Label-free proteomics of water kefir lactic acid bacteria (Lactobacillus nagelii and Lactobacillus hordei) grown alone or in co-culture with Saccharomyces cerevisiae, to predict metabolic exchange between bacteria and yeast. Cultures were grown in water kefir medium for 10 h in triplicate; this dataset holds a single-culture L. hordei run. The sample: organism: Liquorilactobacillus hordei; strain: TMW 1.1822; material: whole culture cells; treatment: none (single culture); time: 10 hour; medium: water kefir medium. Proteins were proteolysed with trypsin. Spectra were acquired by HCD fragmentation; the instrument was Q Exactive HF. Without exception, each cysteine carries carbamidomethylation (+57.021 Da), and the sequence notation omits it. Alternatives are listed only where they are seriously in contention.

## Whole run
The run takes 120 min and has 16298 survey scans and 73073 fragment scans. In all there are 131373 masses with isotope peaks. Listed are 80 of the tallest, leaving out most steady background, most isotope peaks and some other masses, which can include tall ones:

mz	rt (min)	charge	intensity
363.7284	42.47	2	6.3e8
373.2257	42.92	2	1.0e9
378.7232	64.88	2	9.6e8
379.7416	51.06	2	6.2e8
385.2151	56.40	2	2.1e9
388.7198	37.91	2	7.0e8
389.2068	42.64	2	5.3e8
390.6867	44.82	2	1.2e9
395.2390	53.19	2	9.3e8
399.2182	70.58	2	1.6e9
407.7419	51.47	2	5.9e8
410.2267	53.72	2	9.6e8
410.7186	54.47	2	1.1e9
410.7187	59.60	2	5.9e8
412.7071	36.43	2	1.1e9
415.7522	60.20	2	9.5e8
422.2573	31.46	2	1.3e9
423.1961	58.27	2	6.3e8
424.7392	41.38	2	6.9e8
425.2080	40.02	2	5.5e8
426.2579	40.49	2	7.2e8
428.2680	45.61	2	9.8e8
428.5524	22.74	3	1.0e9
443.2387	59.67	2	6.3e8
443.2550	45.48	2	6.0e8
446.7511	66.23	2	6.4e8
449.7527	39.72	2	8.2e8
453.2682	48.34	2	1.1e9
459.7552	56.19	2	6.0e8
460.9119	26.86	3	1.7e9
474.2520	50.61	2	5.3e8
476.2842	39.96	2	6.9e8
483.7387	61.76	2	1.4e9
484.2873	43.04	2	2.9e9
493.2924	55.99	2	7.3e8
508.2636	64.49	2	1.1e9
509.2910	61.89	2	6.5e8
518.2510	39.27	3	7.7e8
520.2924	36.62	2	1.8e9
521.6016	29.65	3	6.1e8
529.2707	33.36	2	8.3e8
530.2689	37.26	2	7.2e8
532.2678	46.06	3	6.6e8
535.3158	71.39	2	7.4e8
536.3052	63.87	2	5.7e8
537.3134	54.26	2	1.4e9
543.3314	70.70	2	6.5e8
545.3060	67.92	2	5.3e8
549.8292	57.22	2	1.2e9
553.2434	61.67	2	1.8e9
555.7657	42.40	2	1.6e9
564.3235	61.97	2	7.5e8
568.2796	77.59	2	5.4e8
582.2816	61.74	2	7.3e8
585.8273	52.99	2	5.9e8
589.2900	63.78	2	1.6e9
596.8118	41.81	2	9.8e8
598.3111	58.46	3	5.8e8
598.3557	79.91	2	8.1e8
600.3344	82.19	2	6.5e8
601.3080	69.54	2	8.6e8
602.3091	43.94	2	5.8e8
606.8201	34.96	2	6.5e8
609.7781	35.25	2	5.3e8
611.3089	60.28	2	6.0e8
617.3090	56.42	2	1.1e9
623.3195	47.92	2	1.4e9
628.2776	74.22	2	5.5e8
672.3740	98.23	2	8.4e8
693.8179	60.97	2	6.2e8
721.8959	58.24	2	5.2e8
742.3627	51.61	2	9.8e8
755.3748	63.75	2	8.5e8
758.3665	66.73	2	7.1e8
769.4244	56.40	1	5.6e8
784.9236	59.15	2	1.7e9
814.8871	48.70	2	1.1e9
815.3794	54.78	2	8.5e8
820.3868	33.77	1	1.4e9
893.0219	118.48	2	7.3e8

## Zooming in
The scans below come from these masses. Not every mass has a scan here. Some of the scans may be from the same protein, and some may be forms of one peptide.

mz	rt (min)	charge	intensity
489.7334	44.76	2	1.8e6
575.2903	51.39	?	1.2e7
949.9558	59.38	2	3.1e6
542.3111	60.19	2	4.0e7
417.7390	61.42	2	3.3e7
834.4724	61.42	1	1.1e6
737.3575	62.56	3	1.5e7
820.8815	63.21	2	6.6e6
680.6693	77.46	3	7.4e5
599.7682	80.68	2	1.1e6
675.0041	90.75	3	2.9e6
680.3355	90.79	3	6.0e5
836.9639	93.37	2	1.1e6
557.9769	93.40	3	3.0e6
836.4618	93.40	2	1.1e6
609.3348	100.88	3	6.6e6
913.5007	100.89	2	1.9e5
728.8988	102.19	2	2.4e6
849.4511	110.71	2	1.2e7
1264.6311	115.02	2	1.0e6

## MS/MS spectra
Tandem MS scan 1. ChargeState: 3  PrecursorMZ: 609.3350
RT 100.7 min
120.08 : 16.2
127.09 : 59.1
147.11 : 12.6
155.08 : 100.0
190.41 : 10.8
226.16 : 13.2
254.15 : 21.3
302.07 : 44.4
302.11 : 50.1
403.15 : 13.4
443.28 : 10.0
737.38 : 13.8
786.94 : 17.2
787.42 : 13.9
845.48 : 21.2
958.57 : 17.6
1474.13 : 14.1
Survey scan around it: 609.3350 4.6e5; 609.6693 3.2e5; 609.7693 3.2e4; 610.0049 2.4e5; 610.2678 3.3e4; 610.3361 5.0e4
Top hit: GPVVDTDALIEALEQKK
Estimated confidence: 90%
Source protein: Lactate dehydrogenase (BSQ49_02390, A0A3Q8CBB8, Liquorilactobacillus hordei)
Marked peaks: {"a2": 127.09, "y1": 147.11, "b2": 155.08, "a3": 226.16, "b3": 254.15, "int. DTDA": 403.15, "y13^2+": 737.38, "y14^2+": 786.94, "y7": 845.48, "y8": 958.57}

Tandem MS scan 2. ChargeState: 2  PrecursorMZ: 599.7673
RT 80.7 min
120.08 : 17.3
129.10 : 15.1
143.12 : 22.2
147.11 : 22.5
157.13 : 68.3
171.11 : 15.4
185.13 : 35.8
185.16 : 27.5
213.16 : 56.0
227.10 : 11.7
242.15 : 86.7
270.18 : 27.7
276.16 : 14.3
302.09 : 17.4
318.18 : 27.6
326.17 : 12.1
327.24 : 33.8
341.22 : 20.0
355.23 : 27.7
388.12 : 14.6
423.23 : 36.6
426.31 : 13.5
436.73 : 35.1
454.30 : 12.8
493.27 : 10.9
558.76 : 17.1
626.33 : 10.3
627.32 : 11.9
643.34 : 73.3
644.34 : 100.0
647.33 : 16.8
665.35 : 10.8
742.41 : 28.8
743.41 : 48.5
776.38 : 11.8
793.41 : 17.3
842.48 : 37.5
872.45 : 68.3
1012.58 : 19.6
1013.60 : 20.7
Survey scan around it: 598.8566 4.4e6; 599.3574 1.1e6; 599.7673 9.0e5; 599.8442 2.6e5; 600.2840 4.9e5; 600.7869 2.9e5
Top hit: unassigned
A peptide near this m/z would explain some peaks: ALGLVVPEVNGK [z=2] - y1 147.11, b2 185.13, b3 242.15, y3 318.18, b4 355.23, b5 454.30, y6 643.34, y7 742.41

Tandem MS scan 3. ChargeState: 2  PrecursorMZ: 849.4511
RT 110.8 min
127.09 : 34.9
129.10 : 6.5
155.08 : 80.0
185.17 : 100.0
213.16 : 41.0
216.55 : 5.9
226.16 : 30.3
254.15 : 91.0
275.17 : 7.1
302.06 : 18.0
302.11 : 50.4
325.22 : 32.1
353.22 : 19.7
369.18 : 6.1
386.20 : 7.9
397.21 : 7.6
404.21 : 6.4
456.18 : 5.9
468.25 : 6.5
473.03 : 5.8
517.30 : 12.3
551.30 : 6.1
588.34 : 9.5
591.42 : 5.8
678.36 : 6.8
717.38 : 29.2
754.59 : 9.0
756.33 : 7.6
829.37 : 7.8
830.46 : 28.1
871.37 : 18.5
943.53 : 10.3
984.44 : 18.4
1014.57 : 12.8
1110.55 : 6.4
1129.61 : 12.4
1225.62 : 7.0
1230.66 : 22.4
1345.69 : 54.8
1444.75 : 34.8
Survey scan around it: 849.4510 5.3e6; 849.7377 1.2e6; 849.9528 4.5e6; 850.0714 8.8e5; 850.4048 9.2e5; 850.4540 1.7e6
Against scan 1, the neutral mass is about 128.10 Da lighter. The peaks in common include that scan's b2 and b3. Moved by the same mass: scan 1's y7 to 717.38 (y6 here), y8 to 830.46 (y7 here).
Top hit: GPVVDTDALIEALEQK
Estimated confidence: 99%
Source protein: Lactate dehydrogenase (BSQ49_02390, A0A3Q8CBB8, Liquorilactobacillus hordei)
Marked peaks: {"a2": 127.09, "y1-18": 129.10, "b2": 155.08, "a3": 226.16, "b3": 254.15, "y2": 275.17, "a4": 325.22, "b4": 353.22, "y3-18": 386.20, "y3": 404.21, "b5": 468.25, "y4": 517.30, "y5": 588.34, "y6": 717.38, "y7": 830.46, "y9": 1014.57, "y10": 1129.61, "y11": 1230.66, "y12": 1345.69, "y13": 1444.75}

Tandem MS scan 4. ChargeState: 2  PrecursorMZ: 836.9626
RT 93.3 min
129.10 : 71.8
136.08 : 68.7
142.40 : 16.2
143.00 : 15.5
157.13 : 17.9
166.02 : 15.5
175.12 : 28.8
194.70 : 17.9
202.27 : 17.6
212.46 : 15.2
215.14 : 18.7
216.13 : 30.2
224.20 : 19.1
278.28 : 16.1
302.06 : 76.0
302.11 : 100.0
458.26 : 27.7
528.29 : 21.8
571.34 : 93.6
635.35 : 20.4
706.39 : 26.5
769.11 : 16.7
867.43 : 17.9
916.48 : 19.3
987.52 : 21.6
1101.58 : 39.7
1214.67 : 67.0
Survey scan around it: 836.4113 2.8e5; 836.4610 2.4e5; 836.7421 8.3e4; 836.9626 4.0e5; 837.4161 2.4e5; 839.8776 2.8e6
Top hit: SKELLNALDALEVEK selected as M+1
Estimated confidence: 90%
Source protein: Transcription termination/antitermination protein NusA (nusA, A0A3Q8CSX9, Liquorilactobacillus hordei)
Marked peaks: {"y1-18": 129.10, "b2": 216.13, "b4": 458.26, "b10^2+": 528.29, "b5": 571.34, "y8": 916.48, "y9": 987.52, "y10": 1101.58, "y11": 1214.67}

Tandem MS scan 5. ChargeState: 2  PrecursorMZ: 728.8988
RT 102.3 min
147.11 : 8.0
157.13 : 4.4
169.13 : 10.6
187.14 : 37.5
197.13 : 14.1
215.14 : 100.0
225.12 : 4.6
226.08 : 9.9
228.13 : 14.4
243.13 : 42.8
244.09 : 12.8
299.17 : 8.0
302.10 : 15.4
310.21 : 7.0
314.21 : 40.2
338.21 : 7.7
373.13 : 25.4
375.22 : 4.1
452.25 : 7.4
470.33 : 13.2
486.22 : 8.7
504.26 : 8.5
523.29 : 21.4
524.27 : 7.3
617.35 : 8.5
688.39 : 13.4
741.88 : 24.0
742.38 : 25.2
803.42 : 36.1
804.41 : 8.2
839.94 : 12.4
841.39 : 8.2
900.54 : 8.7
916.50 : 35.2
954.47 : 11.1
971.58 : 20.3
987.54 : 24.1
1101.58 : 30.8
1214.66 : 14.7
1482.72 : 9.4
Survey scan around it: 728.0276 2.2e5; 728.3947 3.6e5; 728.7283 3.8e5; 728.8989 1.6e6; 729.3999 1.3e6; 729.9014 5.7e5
Top hit: ELLNALDALEVEK
Estimated confidence: 99%
Source protein: Transcription termination/antitermination protein NusA (nusA, A0A3Q8CSX9, Liquorilactobacillus hordei)
Marked peaks: {"y1": 147.11, "a2": 215.14, "b2-18": 225.12, "int. LN": 228.13, "b2": 243.13, "int. LNA": 299.17, "b3-18": 338.21, "y3": 375.22, "b4-18": 452.25, "y4": 504.26, "b5-18": 523.29, "b5-17": 524.27, "y5": 617.35, "y6": 688.39, "y7": 803.42, "y8": 916.50, "y9": 987.54, "y10": 1101.58, "y11": 1214.66}

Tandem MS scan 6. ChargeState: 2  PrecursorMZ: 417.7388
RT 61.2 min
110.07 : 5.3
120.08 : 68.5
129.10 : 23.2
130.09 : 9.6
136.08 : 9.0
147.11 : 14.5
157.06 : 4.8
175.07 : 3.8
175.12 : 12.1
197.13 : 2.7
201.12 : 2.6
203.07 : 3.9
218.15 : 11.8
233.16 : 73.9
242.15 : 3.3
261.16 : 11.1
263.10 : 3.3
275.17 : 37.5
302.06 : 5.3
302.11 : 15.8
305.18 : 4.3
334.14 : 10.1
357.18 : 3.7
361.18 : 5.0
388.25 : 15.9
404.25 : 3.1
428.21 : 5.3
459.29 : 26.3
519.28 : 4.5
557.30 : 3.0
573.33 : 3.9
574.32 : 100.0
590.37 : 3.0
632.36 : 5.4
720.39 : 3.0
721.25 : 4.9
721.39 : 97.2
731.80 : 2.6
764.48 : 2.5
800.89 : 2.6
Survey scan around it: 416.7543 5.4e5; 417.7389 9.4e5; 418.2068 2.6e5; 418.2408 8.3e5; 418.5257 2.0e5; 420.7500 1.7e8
Top hit: IFDALGAK
Estimated confidence: 99%
Source protein: Lactate dehydrogenase (BSQ49_02390, A0A3Q8CBB8, Liquorilactobacillus hordei)
Marked peaks: {"immonium F": 120.08, "y1-18": 129.10, "y1-17": 130.09, "y1": 147.11, "y2-17": 201.12, "y2": 218.15, "a2": 233.16, "int. ALG": 242.15, "b2": 261.16, "int. FD": 263.10, "y3": 275.17, "int. FDA": 334.14, "int. DALG": 357.18, "y4": 388.25, "y5": 459.29, "y6": 574.32, "y7": 721.39}

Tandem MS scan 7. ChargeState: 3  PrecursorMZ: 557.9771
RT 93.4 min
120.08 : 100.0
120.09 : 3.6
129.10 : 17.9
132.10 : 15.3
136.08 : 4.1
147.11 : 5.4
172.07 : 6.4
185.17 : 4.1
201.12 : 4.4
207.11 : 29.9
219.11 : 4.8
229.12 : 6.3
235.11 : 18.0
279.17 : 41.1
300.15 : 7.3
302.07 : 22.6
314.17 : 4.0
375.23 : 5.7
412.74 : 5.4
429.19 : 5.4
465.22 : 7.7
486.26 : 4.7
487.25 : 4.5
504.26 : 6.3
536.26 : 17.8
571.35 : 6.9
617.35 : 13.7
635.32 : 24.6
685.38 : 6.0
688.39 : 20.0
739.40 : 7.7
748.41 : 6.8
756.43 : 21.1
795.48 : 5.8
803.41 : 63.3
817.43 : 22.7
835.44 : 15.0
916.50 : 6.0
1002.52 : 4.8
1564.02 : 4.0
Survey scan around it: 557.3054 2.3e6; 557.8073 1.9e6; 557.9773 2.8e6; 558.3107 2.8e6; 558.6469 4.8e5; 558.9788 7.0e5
Relative to scan 5, this peptide measures about 215.13 Da heavier. Recurring here: scan 5's y1, y3, y4, y5, y6, y7 and y8.
Top hit: SKELLNALDALEVEK
Estimated confidence: 99%
Source protein: Transcription termination/antitermination protein NusA (nusA, A0A3Q8CSX9, Liquorilactobacillus hordei)
Marked peaks: {"y1-18": 129.10, "y1": 147.11, "int. ALD": 300.15, "y3": 375.23, "int. DALE": 429.19, "y4-18": 486.26, "y4": 504.26, "b5": 571.35, "y5": 617.35, "b6": 685.38, "y6": 688.39, "b7-17": 739.40, "b7": 756.43, "y7": 803.41, "y8": 916.50}

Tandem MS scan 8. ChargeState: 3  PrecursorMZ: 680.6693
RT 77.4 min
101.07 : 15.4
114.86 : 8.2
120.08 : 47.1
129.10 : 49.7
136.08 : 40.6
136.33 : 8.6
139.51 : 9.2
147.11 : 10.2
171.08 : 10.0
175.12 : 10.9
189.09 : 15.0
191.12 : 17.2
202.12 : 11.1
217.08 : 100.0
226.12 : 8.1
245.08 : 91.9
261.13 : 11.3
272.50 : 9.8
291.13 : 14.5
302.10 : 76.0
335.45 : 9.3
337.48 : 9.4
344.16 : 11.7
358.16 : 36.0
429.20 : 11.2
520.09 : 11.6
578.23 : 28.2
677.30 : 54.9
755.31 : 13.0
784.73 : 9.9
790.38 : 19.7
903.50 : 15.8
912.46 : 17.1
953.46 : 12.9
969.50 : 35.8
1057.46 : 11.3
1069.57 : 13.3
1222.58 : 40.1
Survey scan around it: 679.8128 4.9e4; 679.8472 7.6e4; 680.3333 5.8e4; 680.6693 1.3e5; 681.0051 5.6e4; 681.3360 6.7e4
Top hit: DELALM(ox)KPTAYLVNECR selected as M+1
Estimated confidence: 99%
Source protein: Lactate dehydrogenase (BSQ49_02390, A0A3Q8CBB8, Liquorilactobacillus hordei)
Marked peaks: {"immonium Y": 136.08, "y1": 175.12, "a2": 217.08, "b2": 245.08, "b3": 358.16, "b4": 429.20, "y4": 578.23, "y5": 677.30, "y6": 790.38, "y7": 953.46, "y10": 1222.58}

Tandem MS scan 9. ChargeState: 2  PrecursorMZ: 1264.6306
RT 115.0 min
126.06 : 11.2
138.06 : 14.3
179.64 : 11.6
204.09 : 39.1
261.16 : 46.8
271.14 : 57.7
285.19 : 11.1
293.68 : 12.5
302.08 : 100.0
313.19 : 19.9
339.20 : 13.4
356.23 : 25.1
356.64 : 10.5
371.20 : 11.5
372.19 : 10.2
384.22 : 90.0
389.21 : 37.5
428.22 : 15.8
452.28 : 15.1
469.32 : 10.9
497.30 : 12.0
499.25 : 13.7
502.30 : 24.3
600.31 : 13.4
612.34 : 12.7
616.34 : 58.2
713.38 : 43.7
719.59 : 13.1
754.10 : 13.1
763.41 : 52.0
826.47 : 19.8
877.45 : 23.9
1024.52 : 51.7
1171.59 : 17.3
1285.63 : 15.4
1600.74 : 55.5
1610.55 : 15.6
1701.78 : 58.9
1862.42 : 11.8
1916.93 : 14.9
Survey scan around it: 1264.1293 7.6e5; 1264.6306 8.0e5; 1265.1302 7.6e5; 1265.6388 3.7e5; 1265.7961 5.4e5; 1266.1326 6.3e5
Top hit: IAGAALDTLTGEENFFNFNLQNK selected as M+1
Estimated confidence: 99%
Source protein: Lactate dehydrogenase (BSQ49_02390, A0A3Q8CBB8, Liquorilactobacillus hordei)
Marked peaks: {"y2": 261.16, "int. AGAA": 271.14, "a4": 285.19, "b4": 313.19, "a5": 356.23, "y3-18": 371.20, "b5": 384.22, "y3": 389.21, "a6": 469.32, "b6": 497.30, "y4": 502.30, "b7": 612.34, "y5": 616.34, "b8": 713.38, "y6": 763.41, "b9": 826.47, "y7": 877.45, "y8": 1024.52, "y9": 1171.59, "y10": 1285.63, "y13": 1600.74, "y14": 1701.78}

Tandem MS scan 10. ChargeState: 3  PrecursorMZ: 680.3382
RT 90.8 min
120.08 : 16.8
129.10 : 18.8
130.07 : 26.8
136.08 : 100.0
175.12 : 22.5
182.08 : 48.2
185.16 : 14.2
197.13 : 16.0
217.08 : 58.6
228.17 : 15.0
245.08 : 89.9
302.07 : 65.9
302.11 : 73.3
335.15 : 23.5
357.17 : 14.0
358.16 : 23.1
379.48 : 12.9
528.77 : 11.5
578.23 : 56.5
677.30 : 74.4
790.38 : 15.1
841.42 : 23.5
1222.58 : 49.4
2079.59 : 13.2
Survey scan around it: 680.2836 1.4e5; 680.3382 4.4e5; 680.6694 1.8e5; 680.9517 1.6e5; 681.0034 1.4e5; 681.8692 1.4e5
Top hit: DELALM(ox)KPTAYLVNECR
Estimated confidence: 99%
Source protein: Lactate dehydrogenase (BSQ49_02390, A0A3Q8CBB8, Liquorilactobacillus hordei)
Marked peaks: {"immonium Y": 136.08, "y1": 175.12, "a2": 217.08, "b2": 245.08, "y2": 335.15, "b3": 358.16, "y4": 578.23, "y5": 677.30, "y6": 790.38, "y14^2+": 841.42, "y10": 1222.58}

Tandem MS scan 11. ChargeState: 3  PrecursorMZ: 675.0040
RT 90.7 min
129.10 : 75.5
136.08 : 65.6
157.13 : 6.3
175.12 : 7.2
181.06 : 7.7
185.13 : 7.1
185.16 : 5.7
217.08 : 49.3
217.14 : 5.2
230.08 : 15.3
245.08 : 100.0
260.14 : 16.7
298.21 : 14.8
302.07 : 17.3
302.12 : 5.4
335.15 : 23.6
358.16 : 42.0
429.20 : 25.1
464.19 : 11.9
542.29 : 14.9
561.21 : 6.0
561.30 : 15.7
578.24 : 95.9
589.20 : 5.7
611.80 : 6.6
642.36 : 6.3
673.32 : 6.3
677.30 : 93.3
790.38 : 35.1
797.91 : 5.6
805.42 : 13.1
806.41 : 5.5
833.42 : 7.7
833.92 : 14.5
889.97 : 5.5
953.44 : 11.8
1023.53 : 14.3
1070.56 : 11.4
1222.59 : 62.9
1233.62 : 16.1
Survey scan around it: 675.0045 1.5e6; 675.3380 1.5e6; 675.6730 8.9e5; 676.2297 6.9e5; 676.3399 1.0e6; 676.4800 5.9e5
Relative to scan 10, this peptide measures about 16.00 Da lighter. Recurring here: that scan's b2, b3, y1, y2, y4, y5, y6 and y10. Shifted by that mass, divided by the ion's charge: scan 10's y14^2+ to 833.42.
Top hit: DELALMKPTAYLVNECR
Estimated confidence: 99%
Source protein: Lactate dehydrogenase (BSQ49_02390, A0A3Q8CBB8, Liquorilactobacillus hordei)
Marked peaks: {"immonium Y": 136.08, "int. LA-28": 157.13, "y1": 175.12, "int. LA": 185.13, "a2": 217.08, "b2": 245.08, "int. MK": 260.14, "int. LAL": 298.21, "y2": 335.15, "b3": 358.16, "b4": 429.20, "y3": 464.19, "b5": 542.29, "y4-17": 561.21, "y4": 578.24, "y10^2+": 611.80, "b6": 673.32, "y5": 677.30, "y6": 790.38, "y13^2+": 797.91, "y14^2+": 833.42, "y14^2+ M+1": 833.92, "y15^2+": 889.97, "b10": 1070.56, "y10": 1222.59, "b11": 1233.62}

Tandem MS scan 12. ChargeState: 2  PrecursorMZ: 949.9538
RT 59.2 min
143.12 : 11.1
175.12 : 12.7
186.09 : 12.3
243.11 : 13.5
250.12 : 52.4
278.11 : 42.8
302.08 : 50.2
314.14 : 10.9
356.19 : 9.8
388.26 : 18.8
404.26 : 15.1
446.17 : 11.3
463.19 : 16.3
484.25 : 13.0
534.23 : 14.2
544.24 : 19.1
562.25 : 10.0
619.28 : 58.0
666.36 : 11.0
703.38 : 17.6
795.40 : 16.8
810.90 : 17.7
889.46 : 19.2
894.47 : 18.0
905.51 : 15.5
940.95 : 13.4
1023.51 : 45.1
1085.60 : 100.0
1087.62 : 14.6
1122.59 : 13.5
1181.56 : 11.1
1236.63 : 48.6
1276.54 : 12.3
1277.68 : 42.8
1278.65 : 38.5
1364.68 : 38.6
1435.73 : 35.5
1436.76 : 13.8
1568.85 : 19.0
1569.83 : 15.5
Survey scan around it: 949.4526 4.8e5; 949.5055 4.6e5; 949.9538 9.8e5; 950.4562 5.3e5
Top hit: NYGQAQNVEVEFDKTR selected as M+1
Estimated confidence: 99%
Source protein: Transcription termination/antitermination protein NusA (nusA, A0A3Q8CSX9, Liquorilactobacillus hordei)
Marked peaks: {"y1": 175.12, "int. GQ": 186.09, "int. QN": 243.11, "a2": 250.12, "b2": 278.11, "y3": 404.26, "b4-17": 446.17, "b4": 463.19, "b5": 534.23, "y5": 666.36, "y6": 795.40, "y14^2+": 810.90, "y7": 894.47, "p-17^2+": 940.95, "y8": 1023.51, "y9": 1122.59, "y10": 1236.63, "y11": 1364.68, "y12": 1435.73}

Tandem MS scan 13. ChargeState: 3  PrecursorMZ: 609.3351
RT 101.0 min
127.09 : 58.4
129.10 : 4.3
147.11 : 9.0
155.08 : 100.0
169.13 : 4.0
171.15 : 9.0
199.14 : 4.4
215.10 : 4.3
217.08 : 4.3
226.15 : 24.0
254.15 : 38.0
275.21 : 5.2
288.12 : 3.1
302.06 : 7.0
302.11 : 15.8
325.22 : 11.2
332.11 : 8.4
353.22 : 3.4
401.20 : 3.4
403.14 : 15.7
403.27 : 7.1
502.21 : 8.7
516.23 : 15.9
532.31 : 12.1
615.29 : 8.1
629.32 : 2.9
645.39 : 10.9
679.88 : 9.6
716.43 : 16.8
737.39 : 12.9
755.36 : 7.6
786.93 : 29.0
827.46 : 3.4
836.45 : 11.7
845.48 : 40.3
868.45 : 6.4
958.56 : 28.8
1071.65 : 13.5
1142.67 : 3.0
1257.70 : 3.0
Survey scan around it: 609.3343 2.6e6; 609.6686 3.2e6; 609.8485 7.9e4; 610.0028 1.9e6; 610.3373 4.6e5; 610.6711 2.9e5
The same precursor as scan 1 and at about the same time. Recurring here: that scan's b2, b3, y1, y7, y8, y13^2+ and y14^2+.
Top hit: GPVVDTDALIEALEQKK
Estimated confidence: 99%
Source protein: Lactate dehydrogenase (BSQ49_02390, A0A3Q8CBB8, Liquorilactobacillus hordei)
Marked peaks: {"a2": 127.09, "y1-18": 129.10, "y1": 147.11, "b2": 155.08, "int. VV-28": 171.15, "int. VV": 199.14, "int. VD": 215.10, "int. DT": 217.08, "a3": 226.15, "b3": 254.15, "y2": 275.21, "int. TDA": 288.12, "a4": 325.22, "int. DTD": 332.11, "b4": 353.22, "int. TDAL": 401.20, "int. DTDA": 403.14, "y3": 403.27, "y4": 532.31, "y5": 645.39, "y12^2+": 679.88, "y6": 716.43, "y13^2+": 737.39, "b8": 755.36, "y14^2+": 786.93, "y7-18": 827.46, "y15^2+": 836.45, "y7": 845.48, "b9": 868.45, "y8": 958.56, "y9": 1071.65, "y10": 1142.67, "y11": 1257.70}

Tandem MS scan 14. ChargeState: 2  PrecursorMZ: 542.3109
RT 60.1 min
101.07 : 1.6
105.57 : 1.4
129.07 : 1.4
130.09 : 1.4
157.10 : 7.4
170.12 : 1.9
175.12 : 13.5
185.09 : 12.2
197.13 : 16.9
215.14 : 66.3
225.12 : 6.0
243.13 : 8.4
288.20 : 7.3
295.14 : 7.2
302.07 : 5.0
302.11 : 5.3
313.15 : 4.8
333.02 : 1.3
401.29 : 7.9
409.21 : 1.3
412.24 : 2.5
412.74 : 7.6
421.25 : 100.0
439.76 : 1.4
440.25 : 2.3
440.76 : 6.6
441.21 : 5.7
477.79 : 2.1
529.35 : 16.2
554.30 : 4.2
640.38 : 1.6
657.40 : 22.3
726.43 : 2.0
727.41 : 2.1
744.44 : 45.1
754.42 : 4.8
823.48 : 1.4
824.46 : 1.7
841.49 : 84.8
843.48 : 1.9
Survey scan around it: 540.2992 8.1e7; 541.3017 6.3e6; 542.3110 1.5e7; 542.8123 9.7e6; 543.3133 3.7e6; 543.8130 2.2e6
Top hit: ELPSQQLIR
Estimated confidence: 99%
Source protein: Lactate dehydrogenase (BSQ49_02390, A0A3Q8CBB8, Liquorilactobacillus hordei)
Marked peaks: {"immonium Q": 101.07, "int. PS-28": 157.10, "y1": 175.12, "int. PS": 185.09, "a2": 215.14, "b2-18": 225.12, "b2": 243.13, "y2": 288.20, "int. PSQ-18": 295.14, "int. PSQ": 313.15, "y3": 401.29, "b4-18": 409.21, "y7-18^2+": 412.24, "y7-17^2+": 412.74, "y7^2+": 421.25, "int. PSQQ": 441.21, "y8^2+": 477.79, "y4": 529.35, "int. PSQQL": 554.30, "y5-17": 640.38, "y5": 657.40, "y6-18": 726.43, "y6-17": 727.41, "y6": 744.44, "y7-18": 823.48, "y7-17": 824.46, "y7": 841.49}

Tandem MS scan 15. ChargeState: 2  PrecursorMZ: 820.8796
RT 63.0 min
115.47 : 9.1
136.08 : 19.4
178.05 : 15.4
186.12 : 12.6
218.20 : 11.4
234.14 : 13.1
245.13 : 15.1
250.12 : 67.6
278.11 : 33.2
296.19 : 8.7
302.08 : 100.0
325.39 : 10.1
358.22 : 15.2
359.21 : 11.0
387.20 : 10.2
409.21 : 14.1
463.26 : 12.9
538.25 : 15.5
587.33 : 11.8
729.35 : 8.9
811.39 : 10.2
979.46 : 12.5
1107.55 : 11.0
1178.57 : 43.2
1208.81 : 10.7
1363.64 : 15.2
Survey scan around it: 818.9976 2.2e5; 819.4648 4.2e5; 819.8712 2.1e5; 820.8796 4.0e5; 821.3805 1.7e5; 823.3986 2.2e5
Top hit: NYGQAQNVEVEFDK
Estimated confidence: 90%
Source protein: Transcription termination/antitermination protein NusA (nusA, A0A3Q8CSX9, Liquorilactobacillus hordei)
Marked peaks: {"immonium Y": 136.08, "a2": 250.12, "b2": 278.11, "y3": 409.21, "y4": 538.25, "y8": 979.46, "y10": 1178.57, "y12": 1363.64}

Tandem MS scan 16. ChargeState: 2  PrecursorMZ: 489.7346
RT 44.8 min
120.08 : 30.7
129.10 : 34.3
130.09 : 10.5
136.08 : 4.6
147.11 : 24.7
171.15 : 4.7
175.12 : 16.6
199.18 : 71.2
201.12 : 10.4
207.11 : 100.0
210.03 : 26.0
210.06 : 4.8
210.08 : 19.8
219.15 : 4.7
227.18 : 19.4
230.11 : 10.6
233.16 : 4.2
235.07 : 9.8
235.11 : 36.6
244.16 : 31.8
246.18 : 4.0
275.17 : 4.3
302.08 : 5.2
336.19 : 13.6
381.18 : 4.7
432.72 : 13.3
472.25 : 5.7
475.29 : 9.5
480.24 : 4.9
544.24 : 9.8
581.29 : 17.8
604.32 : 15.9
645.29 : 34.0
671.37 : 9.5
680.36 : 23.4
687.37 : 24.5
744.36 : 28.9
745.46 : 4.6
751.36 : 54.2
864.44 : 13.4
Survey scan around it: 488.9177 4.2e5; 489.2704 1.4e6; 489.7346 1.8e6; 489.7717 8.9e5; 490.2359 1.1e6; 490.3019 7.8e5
Top hit: SFVTYM(ox)SK
Estimated confidence: 99%
Source protein: Lactate dehydrogenase (BSQ49_02390, A0A3Q8CBB8, Liquorilactobacillus hordei)
Marked peaks: {"immonium F": 120.08, "y1-18": 129.10, "y1-17": 130.09, "immonium Y": 136.08, "y1": 147.11, "a2": 207.11, "b2": 235.11, "y3": 381.18, "y4-64": 480.24, "y4": 544.24, "y5-64": 581.29, "y5": 645.29, "y6-64": 680.36, "y6": 744.36}

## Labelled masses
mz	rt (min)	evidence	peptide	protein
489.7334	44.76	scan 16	SFVTYM(ox)SK	Lactate dehydrogenase (A0A3Q8CBB8)
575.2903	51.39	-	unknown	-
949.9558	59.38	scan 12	NYGQAQNVEVEFDKTR selected as M+1	nusA
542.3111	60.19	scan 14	ELPSQQLIR	Lactate dehydrogenase (A0A3Q8CBB8)
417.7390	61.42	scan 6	IFDALGAK	Lactate dehydrogenase (A0A3Q8CBB8)
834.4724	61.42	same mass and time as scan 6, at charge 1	IFDALGAK	Lactate dehydrogenase (A0A3Q8CBB8)
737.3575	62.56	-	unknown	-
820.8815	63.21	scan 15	NYGQAQNVEVEFDK	nusA
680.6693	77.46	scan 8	DELALM(ox)KPTAYLVNECR selected as M+1	Lactate dehydrogenase (A0A3Q8CBB8)
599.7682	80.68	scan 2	unknown	-
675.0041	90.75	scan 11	DELALMKPTAYLVNECR	Lactate dehydrogenase (A0A3Q8CBB8)
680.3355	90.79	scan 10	DELALM(ox)KPTAYLVNECR	Lactate dehydrogenase (A0A3Q8CBB8)
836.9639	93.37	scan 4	SKELLNALDALEVEK selected as M+1	nusA
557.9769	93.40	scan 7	SKELLNALDALEVEK	nusA
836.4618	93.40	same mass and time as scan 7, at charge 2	SKELLNALDALEVEK	nusA
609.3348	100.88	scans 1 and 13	GPVVDTDALIEALEQKK	Lactate dehydrogenase (A0A3Q8CBB8)
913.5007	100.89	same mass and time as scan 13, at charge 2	GPVVDTDALIEALEQKK	Lactate dehydrogenase (A0A3Q8CBB8)
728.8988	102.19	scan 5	ELLNALDALEVEK	nusA
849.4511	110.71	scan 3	GPVVDTDALIEALEQK	Lactate dehydrogenase (A0A3Q8CBB8)
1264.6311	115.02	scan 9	IAGAALDTLTGEENFFNFNLQNK selected as M+1	Lactate dehydrogenase (A0A3Q8CBB8)

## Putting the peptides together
- Scans 1, 3, 6, 8, 9, 10, 11, 13, 14 and 16: 7 peptides of Lactate dehydrogenase (BSQ49_02390, A0A3Q8CBB8, Liquorilactobacillus hordei). These scans cover residues 162-169, 183-190 and 217-282 of its 328 residues.
- Scans 4, 5, 7, 12 and 15: 4 peptides of Transcription termination/antitermination protein NusA (nusA, A0A3Q8CSX9, Liquorilactobacillus hordei). These scans cover residues 2-16 and 38-53 of its 361 residues.